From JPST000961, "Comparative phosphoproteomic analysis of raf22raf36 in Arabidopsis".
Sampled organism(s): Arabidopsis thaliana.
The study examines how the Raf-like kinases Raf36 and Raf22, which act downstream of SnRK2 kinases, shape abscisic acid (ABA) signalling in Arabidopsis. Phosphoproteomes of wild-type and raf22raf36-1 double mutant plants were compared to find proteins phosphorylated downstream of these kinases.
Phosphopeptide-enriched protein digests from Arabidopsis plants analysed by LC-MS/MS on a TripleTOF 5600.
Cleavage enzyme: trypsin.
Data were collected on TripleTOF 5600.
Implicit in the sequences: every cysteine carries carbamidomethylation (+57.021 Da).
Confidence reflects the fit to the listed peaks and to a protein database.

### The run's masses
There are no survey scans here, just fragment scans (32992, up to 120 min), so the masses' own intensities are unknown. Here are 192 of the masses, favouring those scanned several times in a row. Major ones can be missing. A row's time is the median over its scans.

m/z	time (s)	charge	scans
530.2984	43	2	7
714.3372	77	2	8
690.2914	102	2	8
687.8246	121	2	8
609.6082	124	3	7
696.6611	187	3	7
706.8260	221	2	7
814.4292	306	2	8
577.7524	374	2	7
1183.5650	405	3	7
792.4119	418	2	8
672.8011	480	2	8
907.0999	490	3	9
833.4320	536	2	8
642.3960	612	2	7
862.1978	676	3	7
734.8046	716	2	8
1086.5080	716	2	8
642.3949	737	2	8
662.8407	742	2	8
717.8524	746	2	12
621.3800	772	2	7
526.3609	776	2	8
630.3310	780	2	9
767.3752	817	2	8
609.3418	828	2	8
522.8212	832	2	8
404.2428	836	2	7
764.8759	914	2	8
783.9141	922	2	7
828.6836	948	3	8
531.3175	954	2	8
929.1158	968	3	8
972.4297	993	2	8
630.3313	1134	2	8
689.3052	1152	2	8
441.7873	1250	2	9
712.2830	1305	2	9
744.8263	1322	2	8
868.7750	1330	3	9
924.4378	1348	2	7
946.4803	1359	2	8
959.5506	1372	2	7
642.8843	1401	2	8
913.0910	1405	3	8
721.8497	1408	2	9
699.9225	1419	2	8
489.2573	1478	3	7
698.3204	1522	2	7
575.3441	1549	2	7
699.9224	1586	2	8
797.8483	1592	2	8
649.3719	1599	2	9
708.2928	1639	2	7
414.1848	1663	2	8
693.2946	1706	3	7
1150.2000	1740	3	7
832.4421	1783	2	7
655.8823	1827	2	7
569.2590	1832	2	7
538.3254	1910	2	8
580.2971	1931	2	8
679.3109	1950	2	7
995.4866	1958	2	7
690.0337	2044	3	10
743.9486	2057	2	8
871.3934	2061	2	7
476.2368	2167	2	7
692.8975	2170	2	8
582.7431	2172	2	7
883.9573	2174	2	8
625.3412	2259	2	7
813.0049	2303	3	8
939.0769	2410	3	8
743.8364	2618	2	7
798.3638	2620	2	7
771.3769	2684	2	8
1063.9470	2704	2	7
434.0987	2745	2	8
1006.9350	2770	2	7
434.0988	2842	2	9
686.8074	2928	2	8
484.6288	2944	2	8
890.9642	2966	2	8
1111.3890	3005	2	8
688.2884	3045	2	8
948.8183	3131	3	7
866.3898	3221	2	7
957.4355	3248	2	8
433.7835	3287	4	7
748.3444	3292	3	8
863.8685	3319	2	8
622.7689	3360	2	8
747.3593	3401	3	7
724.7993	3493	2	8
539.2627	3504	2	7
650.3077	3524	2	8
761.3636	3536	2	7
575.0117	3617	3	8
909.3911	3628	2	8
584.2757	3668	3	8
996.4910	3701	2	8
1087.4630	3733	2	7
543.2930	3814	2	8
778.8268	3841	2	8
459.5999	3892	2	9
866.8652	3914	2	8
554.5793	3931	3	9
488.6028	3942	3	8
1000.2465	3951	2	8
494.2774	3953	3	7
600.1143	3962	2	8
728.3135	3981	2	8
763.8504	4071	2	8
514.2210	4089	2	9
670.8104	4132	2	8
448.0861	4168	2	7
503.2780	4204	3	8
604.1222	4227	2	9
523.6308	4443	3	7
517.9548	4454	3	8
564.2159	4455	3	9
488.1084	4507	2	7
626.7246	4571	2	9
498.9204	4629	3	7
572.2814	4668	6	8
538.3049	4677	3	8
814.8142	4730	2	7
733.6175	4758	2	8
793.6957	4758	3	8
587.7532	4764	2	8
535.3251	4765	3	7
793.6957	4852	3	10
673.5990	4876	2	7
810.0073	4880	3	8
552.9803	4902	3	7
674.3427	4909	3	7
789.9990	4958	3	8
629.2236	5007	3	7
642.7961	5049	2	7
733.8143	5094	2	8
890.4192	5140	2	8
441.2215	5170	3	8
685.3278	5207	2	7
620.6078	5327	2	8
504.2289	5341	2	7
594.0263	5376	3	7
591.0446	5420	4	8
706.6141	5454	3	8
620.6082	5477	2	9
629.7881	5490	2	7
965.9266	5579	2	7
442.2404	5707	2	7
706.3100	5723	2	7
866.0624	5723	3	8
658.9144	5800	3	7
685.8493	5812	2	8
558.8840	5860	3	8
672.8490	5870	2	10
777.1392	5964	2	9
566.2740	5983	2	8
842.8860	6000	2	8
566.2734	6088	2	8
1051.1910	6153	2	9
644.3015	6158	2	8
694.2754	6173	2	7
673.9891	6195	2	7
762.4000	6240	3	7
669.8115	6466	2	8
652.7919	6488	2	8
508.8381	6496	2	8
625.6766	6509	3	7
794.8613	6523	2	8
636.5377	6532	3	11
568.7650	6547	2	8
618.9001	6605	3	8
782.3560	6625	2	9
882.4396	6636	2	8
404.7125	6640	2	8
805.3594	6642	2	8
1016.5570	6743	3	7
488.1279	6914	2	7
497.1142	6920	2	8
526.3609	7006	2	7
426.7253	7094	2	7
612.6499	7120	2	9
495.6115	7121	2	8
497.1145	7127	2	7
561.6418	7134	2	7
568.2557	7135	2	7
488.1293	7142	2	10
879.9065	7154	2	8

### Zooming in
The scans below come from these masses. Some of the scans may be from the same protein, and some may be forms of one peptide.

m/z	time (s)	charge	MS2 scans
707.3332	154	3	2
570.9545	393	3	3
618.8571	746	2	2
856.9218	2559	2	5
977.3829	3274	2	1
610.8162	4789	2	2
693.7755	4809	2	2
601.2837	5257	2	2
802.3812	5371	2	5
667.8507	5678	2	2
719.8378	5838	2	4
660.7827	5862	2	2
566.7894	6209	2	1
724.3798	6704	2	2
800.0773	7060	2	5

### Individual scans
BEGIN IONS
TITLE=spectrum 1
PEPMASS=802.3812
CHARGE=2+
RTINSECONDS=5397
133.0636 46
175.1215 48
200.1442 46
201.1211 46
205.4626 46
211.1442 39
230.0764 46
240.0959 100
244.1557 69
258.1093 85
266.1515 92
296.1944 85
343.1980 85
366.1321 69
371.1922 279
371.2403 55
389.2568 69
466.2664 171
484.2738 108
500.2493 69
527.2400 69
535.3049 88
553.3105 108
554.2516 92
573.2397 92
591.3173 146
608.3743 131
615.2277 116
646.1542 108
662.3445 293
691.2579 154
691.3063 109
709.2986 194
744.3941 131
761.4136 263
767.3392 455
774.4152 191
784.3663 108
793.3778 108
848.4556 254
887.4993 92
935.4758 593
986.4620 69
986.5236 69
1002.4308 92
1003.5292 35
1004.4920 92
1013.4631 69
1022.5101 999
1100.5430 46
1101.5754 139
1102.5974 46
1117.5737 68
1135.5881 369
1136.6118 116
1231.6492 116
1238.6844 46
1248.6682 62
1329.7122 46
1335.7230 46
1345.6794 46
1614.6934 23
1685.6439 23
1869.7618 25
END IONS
Proposed sequence: TS[+79.9663]SLLSSSVASDTLR
Chance of being right: 50%
Lower-ranked matches: T[+79.9663]SSLLSSSVASDTLR, probability 45%
The site of the modification is ambiguous.
Assignments for the leading candidate: [(175.1215, "y1"), (258.1093, "b3-H3PO4"), (371.1922, "b4-H3PO4"), (371.2403, "y3-H2O"), (389.2568, "y3"), (484.2738, "b5-H3PO4"), (591.3173, "y5"), (662.3445, "y6"), (744.3941, "y7-NH3"), (761.4136, "y7"), (793.3778, "parent-H2O^2"), (848.4556, "y8"), (935.4758, "y9"), (1004.4920, "y10-H2O"), (1013.4631, "b10"), (1022.5101, "y10"), (1117.5737, "y11-H2O"), (1135.5881, "y11"), (1231.6492, "y12-NH3"), (1248.6682, "y12"), (1335.7230, "y13")]

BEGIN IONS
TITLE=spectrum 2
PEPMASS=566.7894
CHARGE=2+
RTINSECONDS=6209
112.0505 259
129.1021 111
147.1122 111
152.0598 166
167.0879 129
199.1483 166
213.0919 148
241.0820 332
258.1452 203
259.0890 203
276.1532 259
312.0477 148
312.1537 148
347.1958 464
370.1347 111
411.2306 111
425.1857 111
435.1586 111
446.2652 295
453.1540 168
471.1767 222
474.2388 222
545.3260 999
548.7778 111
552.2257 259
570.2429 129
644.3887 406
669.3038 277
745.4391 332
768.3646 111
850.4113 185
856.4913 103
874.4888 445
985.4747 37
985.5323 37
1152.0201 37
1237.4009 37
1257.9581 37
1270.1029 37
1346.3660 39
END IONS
Proposed sequence: EEETVVVAEK
Chance of being right: 99%
Lower-ranked matches: n/a
Assignments: [(129.1021, "y1-H2O"), (147.1122, "y1"), (241.0820, "b2-H2O"), (258.1452, "y2-H2O"), (259.0890, "b2"), (276.1532, "y2"), (347.1958, "y3"), (446.2652, "y4"), (471.1767, "b4-H2O"), (545.3260, "y5"), (570.2429, "b5-H2O"), (644.3887, "y6"), (669.3038, "b6-H2O"), (745.4391, "y7"), (768.3646, "b7-H2O"), (856.4913, "y8-H2O"), (874.4888, "y8"), (985.5323, "y9-H2O")]

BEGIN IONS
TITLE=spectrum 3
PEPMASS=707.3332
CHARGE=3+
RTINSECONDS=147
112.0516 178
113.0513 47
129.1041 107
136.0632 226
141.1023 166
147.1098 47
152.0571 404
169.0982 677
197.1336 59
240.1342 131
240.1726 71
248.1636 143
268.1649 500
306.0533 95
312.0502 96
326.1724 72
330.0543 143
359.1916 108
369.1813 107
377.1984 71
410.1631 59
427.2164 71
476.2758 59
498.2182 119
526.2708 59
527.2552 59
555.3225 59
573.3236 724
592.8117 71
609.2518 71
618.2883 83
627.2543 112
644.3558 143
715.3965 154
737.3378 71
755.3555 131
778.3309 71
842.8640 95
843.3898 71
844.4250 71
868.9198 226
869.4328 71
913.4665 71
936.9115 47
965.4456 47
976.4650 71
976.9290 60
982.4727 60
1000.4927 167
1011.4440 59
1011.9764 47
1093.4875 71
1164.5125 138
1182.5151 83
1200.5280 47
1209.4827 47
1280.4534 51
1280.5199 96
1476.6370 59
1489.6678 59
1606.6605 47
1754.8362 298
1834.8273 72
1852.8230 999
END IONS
Proposed sequence: PAVPAAEEEKSS[+79.9663]EAAPVETK
Chance of being right: 95%
Lower-ranked matches: PAVPAAEEEKS[+79.9663]SEAAPVETK, probability 5%
The site of the modification is ambiguous.
Assignments for the leading candidate: [(141.1023, "a2"), (169.0982, "b2"), (240.1342, "int(PAA)"), (240.1726, "a3"), (248.1636, "y2"), (268.1649, "b3"), (326.1724, "int(PVE)"), (359.1916, "y3-H2O"), (377.1984, "y3"), (427.2164, "int(PVET)"), (476.2758, "y4"), (498.2182, "int(PAAEE)"), (555.3225, "y5-H2O"), (573.3236, "y5"), (644.3558, "y6"), (715.3965, "y7"), (842.8640, "y15^2"), (844.4250, "y8"), (913.4665, "y9-H3PO4"), (936.9115, "b18^2"), (976.4650, "y18^2"), (1000.4927, "y10-H3PO4"), (1011.4440, "y9"), (1011.9764, "y19^2"), (1476.6370, "b14"), (1754.8362, "y17-H3PO4"), (1834.8273, "y17-H2O"), (1852.8230, "y17")]

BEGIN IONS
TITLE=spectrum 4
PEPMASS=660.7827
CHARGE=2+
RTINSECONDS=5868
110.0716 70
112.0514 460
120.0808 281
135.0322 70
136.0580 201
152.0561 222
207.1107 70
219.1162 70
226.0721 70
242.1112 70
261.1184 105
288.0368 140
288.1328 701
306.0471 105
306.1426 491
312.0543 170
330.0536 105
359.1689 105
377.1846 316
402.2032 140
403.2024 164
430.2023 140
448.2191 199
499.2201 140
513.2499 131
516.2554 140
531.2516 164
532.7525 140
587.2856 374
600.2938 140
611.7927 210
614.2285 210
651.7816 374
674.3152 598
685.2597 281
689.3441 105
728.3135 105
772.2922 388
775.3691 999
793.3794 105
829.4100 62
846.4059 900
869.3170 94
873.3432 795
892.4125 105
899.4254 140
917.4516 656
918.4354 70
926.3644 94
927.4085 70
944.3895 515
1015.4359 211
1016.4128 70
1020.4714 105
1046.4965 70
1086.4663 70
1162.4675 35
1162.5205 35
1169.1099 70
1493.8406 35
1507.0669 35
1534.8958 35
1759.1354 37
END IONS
Proposed sequence: ASFAATSANSAS[+79.9663]R
Chance of being right: 80%
Lower-ranked matches: ASFAATSANS[+79.9663]ASR, probability 20%
The site of the modification is ambiguous.
Assignments for the leading candidate: [(120.0808, "Imm-F"), (288.1328, "b3-H2O"), (306.1426, "b3"), (359.1689, "b4-H2O"), (377.1846, "b4"), (402.2032, "y4-H3PO4"), (430.2023, "b5-H2O"), (448.2191, "b5"), (516.2554, "y5-H3PO4"), (531.2516, "b6-H2O"), (532.7525, "y11-H3PO4^2"), (587.2856, "y6-H3PO4"), (611.7927, "parent-H3PO4^2"), (614.2285, "y5"), (651.7816, "parent-H2O^2"), (674.3152, "y7-H3PO4"), (685.2597, "y6"), (772.2922, "y7"), (775.3691, "y8-H3PO4"), (846.4059, "y9-H3PO4"), (873.3432, "y8"), (917.4516, "y10-H3PO4"), (926.3644, "y9-H2O"), (944.3895, "y9"), (1015.4359, "y10"), (1162.4675, "y11")]

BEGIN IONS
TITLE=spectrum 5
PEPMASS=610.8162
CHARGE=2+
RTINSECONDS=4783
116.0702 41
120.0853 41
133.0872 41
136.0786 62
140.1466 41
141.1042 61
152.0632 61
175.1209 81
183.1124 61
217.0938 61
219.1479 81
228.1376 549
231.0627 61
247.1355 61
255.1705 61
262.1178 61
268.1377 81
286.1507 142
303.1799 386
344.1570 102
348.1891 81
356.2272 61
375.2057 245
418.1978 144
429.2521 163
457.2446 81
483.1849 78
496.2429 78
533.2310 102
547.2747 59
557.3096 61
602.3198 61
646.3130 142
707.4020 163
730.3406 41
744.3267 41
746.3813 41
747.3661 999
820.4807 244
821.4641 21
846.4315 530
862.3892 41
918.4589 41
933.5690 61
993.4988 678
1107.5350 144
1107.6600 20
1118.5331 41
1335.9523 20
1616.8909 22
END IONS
Proposed sequence: INFVTLDDQR
Chance of being right: 99%
Lower-ranked matches: n/a
Assignments: [(175.1209, "y1"), (228.1376, "b2"), (231.0627, "int(DD)"), (262.1178, "int(NF)"), (286.1507, "y2-NH3"), (303.1799, "y2"), (375.2057, "b3"), (418.1978, "y3"), (457.2446, "b4-NH3"), (533.2310, "y4"), (557.3096, "b5-H2O"), (646.3130, "y5"), (730.3406, "y6-NH3"), (747.3661, "y6"), (846.4315, "y7"), (918.4589, "b8"), (993.4988, "y8"), (1107.5350, "y9")]

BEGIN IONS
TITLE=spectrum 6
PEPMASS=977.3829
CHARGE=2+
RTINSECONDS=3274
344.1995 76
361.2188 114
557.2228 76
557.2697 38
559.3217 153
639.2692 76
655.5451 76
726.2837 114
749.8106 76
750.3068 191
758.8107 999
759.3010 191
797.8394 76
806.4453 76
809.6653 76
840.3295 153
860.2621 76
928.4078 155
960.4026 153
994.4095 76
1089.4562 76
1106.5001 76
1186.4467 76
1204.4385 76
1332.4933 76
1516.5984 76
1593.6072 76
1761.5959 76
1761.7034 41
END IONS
Proposed sequence: [-17.0265]-QYYPSQDESM[+15.9949]S[+79.9663]PTSVR
Chance of being right: 80%
Lower-ranked matches: [-17.0265]-QYYPSQDES[+79.9663]M[+15.9949]SPTSVR, probability 10%
The site of the modification is ambiguous.
Assignments for the leading candidate: [(344.1995, "y3-NH3"), (361.2188, "y3"), (557.2228, "int(PSQDE)"), (559.3217, "y5"), (749.8106, "y13-H2O^2"), (750.3068, "b6"), (758.8107, "y13^2"), (840.3295, "y14^2"), (928.4078, "parent-H3PO4^2"), (960.4026, "y8"), (1106.5001, "y10-H3PO4"), (1186.4467, "y10-H2O"), (1204.4385, "y10"), (1332.4933, "y11"), (1516.5984, "y13")]

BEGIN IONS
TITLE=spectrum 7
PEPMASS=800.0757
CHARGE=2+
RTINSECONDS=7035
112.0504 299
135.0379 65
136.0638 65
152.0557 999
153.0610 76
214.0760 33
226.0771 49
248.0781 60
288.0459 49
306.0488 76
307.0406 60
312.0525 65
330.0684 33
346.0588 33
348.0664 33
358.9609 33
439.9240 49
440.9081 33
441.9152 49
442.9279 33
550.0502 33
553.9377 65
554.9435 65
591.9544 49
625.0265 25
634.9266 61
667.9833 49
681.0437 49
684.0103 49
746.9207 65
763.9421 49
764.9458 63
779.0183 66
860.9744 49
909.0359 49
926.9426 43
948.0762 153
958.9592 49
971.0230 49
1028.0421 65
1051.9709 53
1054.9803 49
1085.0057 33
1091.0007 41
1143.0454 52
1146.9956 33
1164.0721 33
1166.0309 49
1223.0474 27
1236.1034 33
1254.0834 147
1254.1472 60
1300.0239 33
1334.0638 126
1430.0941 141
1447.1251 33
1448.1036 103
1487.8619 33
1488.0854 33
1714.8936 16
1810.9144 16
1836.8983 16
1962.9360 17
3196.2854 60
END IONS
Proposed sequence: unidentified

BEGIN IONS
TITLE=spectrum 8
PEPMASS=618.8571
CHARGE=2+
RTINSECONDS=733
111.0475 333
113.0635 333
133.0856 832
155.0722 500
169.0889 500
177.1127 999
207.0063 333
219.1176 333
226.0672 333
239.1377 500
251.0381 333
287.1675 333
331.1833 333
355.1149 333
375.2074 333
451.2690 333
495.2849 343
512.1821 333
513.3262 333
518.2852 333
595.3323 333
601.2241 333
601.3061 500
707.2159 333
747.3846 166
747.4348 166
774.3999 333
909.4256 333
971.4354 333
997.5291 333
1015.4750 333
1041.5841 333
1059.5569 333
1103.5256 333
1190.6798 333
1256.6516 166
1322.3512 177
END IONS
Proposed sequence: none found

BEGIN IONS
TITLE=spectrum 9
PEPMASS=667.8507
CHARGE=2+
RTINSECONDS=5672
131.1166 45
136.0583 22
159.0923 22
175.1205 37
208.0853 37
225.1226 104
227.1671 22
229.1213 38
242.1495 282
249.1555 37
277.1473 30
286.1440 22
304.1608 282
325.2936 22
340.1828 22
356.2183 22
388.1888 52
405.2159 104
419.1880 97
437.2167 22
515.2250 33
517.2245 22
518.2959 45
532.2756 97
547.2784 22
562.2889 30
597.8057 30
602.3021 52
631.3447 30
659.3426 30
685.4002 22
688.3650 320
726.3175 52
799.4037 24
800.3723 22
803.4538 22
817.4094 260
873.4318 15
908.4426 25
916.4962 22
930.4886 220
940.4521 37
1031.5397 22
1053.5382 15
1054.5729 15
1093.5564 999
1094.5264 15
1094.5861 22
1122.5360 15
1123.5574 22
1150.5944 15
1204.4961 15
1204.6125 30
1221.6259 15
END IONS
Proposed sequence: LQYLEGVIDER
Chance of being right: 99%
Lower-ranked matches: n/a
Assignments: [(175.1205, "y1"), (225.1226, "b2-NH3"), (242.1495, "b2"), (304.1608, "y2"), (388.1888, "b3-NH3"), (405.2159, "b3"), (419.1880, "y3"), (518.2959, "b4"), (532.2756, "y4"), (547.2784, "y9^2"), (602.3021, "y10-H2O^2"), (631.3447, "y5"), (659.3426, "parent-NH3^2"), (688.3650, "y6"), (799.4037, "y7-H2O"), (800.3723, "y7-NH3"), (817.4094, "y7"), (916.4962, "b8"), (930.4886, "y8"), (1031.5397, "b9"), (1093.5564, "y9"), (1221.6259, "y10")]

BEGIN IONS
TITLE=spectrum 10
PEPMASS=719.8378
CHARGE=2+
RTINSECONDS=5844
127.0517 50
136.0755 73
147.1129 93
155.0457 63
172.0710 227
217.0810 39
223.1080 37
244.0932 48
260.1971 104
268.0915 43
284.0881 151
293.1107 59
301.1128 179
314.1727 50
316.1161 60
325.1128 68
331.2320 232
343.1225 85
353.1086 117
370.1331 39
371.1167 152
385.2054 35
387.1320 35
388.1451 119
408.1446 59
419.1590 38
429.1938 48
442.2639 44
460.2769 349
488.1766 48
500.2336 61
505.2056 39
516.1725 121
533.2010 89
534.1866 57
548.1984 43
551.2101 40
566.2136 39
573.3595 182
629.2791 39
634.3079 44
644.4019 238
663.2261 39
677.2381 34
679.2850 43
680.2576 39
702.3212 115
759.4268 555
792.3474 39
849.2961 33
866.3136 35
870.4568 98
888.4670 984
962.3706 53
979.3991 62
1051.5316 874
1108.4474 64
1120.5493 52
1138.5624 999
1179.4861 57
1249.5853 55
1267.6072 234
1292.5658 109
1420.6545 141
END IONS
Proposed sequence: GNESYEDAIEALK
Chance of being right: 99%
Lower-ranked matches: n/a
Assignments: [(136.0755, "Imm-Y"), (147.1129, "y1"), (155.0457, "b2-NH3"), (172.0710, "b2"), (217.0810, "int(ES)"), (244.0932, "int(NE)"), (260.1971, "y2"), (284.0881, "b3-NH3"), (293.1107, "int(YE)"), (301.1128, "b3"), (314.1727, "int(AIE)"), (316.1161, "int(EDA)"), (331.2320, "y3"), (370.1331, "b4-H2O"), (371.1167, "b4-NH3"), (385.2054, "int(AIEA)"), (388.1451, "b4"), (442.2639, "y4-H2O"), (460.2769, "y4"), (533.2010, "b5-H2O"), (534.1866, "b5-NH3"), (551.2101, "b5"), (573.3595, "y5"), (634.3079, "y11^2"), (644.4019, "y6"), (663.2261, "b6-NH3"), (680.2576, "b6"), (759.4268, "y7"), (849.2961, "b8-NH3"), (866.3136, "b8"), (870.4568, "y8-H2O"), (888.4670, "y8"), (962.3706, "b9-NH3"), (979.3991, "b9"), (1051.5316, "y9"), (1108.4474, "b10"), (1120.5493, "y10-H2O"), (1138.5624, "y10"), (1179.4861, "b11"), (1249.5853, "y11-H2O"), (1267.6072, "y11"), (1292.5658, "b12")]

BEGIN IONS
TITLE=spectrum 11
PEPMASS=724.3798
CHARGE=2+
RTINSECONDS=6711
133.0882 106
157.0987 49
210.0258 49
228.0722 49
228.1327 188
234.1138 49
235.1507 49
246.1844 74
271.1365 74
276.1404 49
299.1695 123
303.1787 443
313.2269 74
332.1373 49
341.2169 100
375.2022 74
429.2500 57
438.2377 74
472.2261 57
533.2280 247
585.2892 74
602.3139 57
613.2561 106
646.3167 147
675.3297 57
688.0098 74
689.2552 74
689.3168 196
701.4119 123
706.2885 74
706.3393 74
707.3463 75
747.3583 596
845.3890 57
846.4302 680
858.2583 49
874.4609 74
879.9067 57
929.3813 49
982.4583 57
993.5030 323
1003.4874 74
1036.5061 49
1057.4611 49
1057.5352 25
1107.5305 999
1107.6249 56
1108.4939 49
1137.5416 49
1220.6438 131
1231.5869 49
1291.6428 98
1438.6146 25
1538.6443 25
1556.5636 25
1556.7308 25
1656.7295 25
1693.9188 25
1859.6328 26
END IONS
Relative to scan 5, this peptide measures about 227.13 Da heavier. The peaks in common include scan 5's y2, y4, y5, y6, y7, y8 and y9.
Proposed sequence: GVAINFVTLDDQR
Chance of being right: 99%
Lower-ranked matches: n/a
Assignments: [(157.0987, "b2"), (228.1327, "b3"), (299.1695, "int(AIN)"), (303.1787, "y2"), (341.2169, "b4"), (375.2022, "int(INF)"), (438.2377, "b5-NH3"), (533.2280, "y4"), (602.3139, "y10-NH3^2"), (646.3167, "y5"), (701.4119, "b7"), (747.3583, "y6"), (846.4302, "y7"), (993.5030, "y8"), (1107.5305, "y9"), (1220.6438, "y10"), (1291.6428, "y11")]

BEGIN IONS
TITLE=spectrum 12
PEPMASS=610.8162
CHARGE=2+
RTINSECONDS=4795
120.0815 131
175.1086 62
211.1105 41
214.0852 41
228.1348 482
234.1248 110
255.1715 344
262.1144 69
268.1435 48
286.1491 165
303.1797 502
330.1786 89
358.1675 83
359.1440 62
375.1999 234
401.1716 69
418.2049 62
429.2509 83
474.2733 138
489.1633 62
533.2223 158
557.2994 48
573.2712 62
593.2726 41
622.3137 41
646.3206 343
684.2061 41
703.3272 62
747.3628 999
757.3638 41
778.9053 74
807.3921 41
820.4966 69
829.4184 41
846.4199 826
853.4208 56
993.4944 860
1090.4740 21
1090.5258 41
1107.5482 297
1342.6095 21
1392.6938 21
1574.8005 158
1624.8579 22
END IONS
The same precursor as scan 5 and at about the same time. Shared peaks include scan 5's y2, y3, y4, y5, y6, y7, y8 and y9.
Proposed sequence: INFVTLDDQR
Chance of being right: 99%
Lower-ranked matches: n/a
Assignments: [(120.0815, "Imm-F"), (211.1105, "b2-NH3"), (228.1348, "b2"), (286.1491, "y2-NH3"), (303.1797, "y2"), (375.1999, "b3"), (401.1716, "y3-NH3"), (418.2049, "y3"), (474.2733, "b4"), (533.2223, "y4"), (557.2994, "b5-H2O"), (646.3206, "y5"), (747.3628, "y6"), (829.4184, "y7-NH3"), (846.4199, "y7"), (993.4944, "y8"), (1090.5258, "y9-NH3"), (1107.5482, "y9")]

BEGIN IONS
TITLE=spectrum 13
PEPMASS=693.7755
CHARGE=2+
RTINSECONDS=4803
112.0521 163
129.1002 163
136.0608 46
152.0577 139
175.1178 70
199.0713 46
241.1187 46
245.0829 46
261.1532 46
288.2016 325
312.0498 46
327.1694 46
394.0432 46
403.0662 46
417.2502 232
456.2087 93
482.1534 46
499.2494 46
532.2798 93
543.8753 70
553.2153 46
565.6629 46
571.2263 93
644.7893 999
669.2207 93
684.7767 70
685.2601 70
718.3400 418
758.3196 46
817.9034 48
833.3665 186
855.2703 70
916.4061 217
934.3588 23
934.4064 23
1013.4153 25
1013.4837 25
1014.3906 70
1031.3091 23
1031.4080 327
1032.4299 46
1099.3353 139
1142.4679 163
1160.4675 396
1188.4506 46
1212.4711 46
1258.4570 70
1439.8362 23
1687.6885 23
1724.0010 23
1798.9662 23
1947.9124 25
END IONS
Proposed sequence: KEDT[+79.9663]DGEDEIR
Chance of being right: 99%
Lower-ranked matches: n/a
Assignments: [(175.1178, "y1"), (241.1187, "b2-NH3"), (288.2016, "y2"), (417.2502, "y3"), (456.2087, "b4-H3PO4"), (532.2798, "y4"), (571.2263, "b5-H3PO4"), (644.7893, "parent-H3PO4^2"), (669.2207, "b5"), (684.7767, "parent-H2O^2"), (685.2601, "parent-NH3^2"), (718.3400, "y6"), (833.3665, "y7"), (855.2703, "b7"), (916.4061, "y8-H3PO4"), (1014.3906, "y8"), (1031.4080, "y9-H3PO4"), (1099.3353, "b9"), (1160.4675, "y10-H3PO4"), (1258.4570, "y10")]

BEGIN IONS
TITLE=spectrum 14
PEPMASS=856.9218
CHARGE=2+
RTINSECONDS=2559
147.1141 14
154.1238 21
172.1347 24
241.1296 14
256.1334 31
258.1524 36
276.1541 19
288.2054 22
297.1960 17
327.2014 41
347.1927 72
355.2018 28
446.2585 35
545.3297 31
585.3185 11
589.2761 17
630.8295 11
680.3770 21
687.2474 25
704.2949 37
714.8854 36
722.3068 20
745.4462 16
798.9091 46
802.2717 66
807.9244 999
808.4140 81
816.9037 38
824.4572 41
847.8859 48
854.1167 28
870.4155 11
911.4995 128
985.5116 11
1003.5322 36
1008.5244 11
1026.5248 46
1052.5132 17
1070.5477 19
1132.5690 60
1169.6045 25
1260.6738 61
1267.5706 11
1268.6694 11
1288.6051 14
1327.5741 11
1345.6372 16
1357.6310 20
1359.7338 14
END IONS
Relative to scan 2, the neutral mass is about 580.26 Da heavier. The peaks in common include that scan's y1, y2, y3, y4, y5 and y7.
Proposed sequence: SVS[+79.9663]VKEEETVVVAEK
Chance of being right: 70%
Lower-ranked matches: S[+79.9663]VSVKEEETVVVAEK, probability 25%
The site of the modification is ambiguous.
Assignments for the leading candidate: [(147.1141, "y1"), (256.1334, "b3-H3PO4"), (276.1541, "y2"), (347.1927, "y3"), (355.2018, "b4-H3PO4"), (446.2585, "y4"), (545.3297, "y5"), (630.8295, "y11^2"), (680.3770, "y12^2"), (714.8854, "y13-H3PO4^2"), (745.4462, "y7"), (807.9244, "parent-H3PO4^2"), (870.4155, "b8-H3PO4"), (985.5116, "y9-H2O"), (1003.5322, "y9"), (1070.5477, "b10-H3PO4"), (1132.5690, "y10"), (1169.6045, "b11-H3PO4"), (1260.6738, "y11"), (1267.5706, "b11"), (1268.6694, "b12-H3PO4"), (1359.7338, "y12")]

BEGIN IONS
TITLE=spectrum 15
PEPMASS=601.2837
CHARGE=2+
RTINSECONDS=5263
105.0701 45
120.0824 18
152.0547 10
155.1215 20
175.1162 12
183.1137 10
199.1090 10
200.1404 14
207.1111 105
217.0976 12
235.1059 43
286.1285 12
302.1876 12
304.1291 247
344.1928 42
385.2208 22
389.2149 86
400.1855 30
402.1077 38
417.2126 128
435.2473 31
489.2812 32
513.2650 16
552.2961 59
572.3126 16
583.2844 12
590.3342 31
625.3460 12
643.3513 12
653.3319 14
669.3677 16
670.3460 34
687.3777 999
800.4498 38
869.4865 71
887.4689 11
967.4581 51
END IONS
Proposed sequence: SFS[+79.9663]IPTSNLR
Chance of being right: 99%
Lower-ranked matches: n/a
Assignments: [(120.0824, "Imm-F"), (175.1162, "y1"), (199.1090, "int(PT)"), (207.1111, "a2"), (217.0976, "b2-H2O"), (235.1059, "b2"), (304.1291, "b3-H3PO4"), (344.1928, "y6^2"), (385.2208, "y3-NH3"), (400.1855, "int(PTSN)"), (402.1077, "b3"), (417.2126, "b4-H3PO4"), (435.2473, "y8-H3PO4^2"), (489.2812, "y4"), (513.2650, "int(PTSNL)"), (552.2961, "parent-H3PO4^2"), (572.3126, "y5-H2O"), (590.3342, "y5"), (669.3677, "y6-H2O"), (670.3460, "y6-NH3"), (687.3777, "y6"), (800.4498, "y7"), (869.4865, "y8-H3PO4"), (967.4581, "y8")]

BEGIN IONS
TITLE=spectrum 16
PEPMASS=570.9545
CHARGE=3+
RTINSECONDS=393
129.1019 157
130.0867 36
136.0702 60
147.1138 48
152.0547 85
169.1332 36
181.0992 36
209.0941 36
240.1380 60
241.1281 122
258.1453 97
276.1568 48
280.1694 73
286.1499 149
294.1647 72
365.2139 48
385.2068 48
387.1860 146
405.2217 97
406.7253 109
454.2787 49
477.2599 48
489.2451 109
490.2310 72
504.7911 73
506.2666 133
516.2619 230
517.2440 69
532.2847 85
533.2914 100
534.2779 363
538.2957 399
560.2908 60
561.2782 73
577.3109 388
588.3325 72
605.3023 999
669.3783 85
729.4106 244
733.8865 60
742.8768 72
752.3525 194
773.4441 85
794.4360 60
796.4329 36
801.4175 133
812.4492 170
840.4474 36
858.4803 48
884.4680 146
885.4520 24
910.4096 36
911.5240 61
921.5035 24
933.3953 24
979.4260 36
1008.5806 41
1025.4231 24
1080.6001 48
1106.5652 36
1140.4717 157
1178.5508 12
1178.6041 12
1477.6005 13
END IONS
Proposed sequence: REFTAPVT[+79.9663]PVKEEK
Chance of being right: 99%
Lower-ranked matches: n/a
Assignments: [(129.1019, "y1-H2O"), (130.0867, "y1-NH3"), (147.1138, "y1"), (258.1453, "y2-H2O"), (276.1568, "y2"), (286.1499, "b2"), (365.2139, "y6^2"), (387.1860, "y3-H2O"), (405.2217, "a3"), (406.7253, "y7-H3PO4^2"), (504.7911, "y9-H3PO4^2"), (516.2619, "b4-H2O"), (517.2440, "b4-NH3"), (533.2914, "y4"), (538.2957, "parent-H3PO4^3"), (577.3109, "a5"), (605.3023, "b5"), (729.4106, "y6"), (733.8865, "b13-H3PO4^2"), (801.4175, "b7"), (812.4492, "y7-H3PO4"), (884.4680, "b8-H3PO4"), (911.5240, "y8-H3PO4"), (1008.5806, "y9-H3PO4"), (1080.6001, "b10-H3PO4"), (1106.5652, "y9"), (1178.5508, "b10")]

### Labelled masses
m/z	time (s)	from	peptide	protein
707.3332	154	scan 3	PAVPAAEEEKSS[+79.9663]EAAPVETK (site uncertain)	PATL1
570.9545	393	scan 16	REFTAPVT[+79.9663]PVKEEK	PATL1
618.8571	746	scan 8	unknown	-
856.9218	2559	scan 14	SVS[+79.9663]VKEEETVVVAEK (site uncertain)	PATL1
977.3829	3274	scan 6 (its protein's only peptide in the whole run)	[-17.0265]-QYYPSQDESM[+15.9949]S[+79.9663]PTSVR (site uncertain)	NAP1 (rests on one peptide)
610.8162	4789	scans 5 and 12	INFVTLDDQR	TIF4A-2
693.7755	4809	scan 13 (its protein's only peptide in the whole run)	KEDT[+79.9663]DGEDEIR	At5g45510 (rests on one peptide)
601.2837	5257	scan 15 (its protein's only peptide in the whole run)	SFS[+79.9663]IPTSNLR	At2g33490 (rests on one peptide)
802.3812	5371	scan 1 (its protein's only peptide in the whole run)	TS[+79.9663]SLLSSSVASDTLR (site uncertain)	NOT10 (rests on one peptide)
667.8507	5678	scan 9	LQYLEGVIDER	LOX2
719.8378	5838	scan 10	GNESYEDAIEALK	BCA2
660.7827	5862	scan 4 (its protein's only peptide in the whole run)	ASFAATSANSAS[+79.9663]R (site uncertain)	SLY1 (rests on one peptide)
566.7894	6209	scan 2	EEETVVVAEK	PATL1
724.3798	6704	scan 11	GVAINFVTLDDQR	TIF4A-2
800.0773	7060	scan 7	unknown	-

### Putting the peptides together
- Scans 2, 3, 14 and 16: 4 peptides of Patellin-1 (PATL1, Q56WK6). These scans cover residues 69-83, 111-124 and 158-177 of its 573 residues.
- Scans 5, 11 and 12: 2 peptides of Eukaryotic initiation factor 4A-2 (TIF4A-2, P41377). These scans cover residues 376-388 of its 412 residues.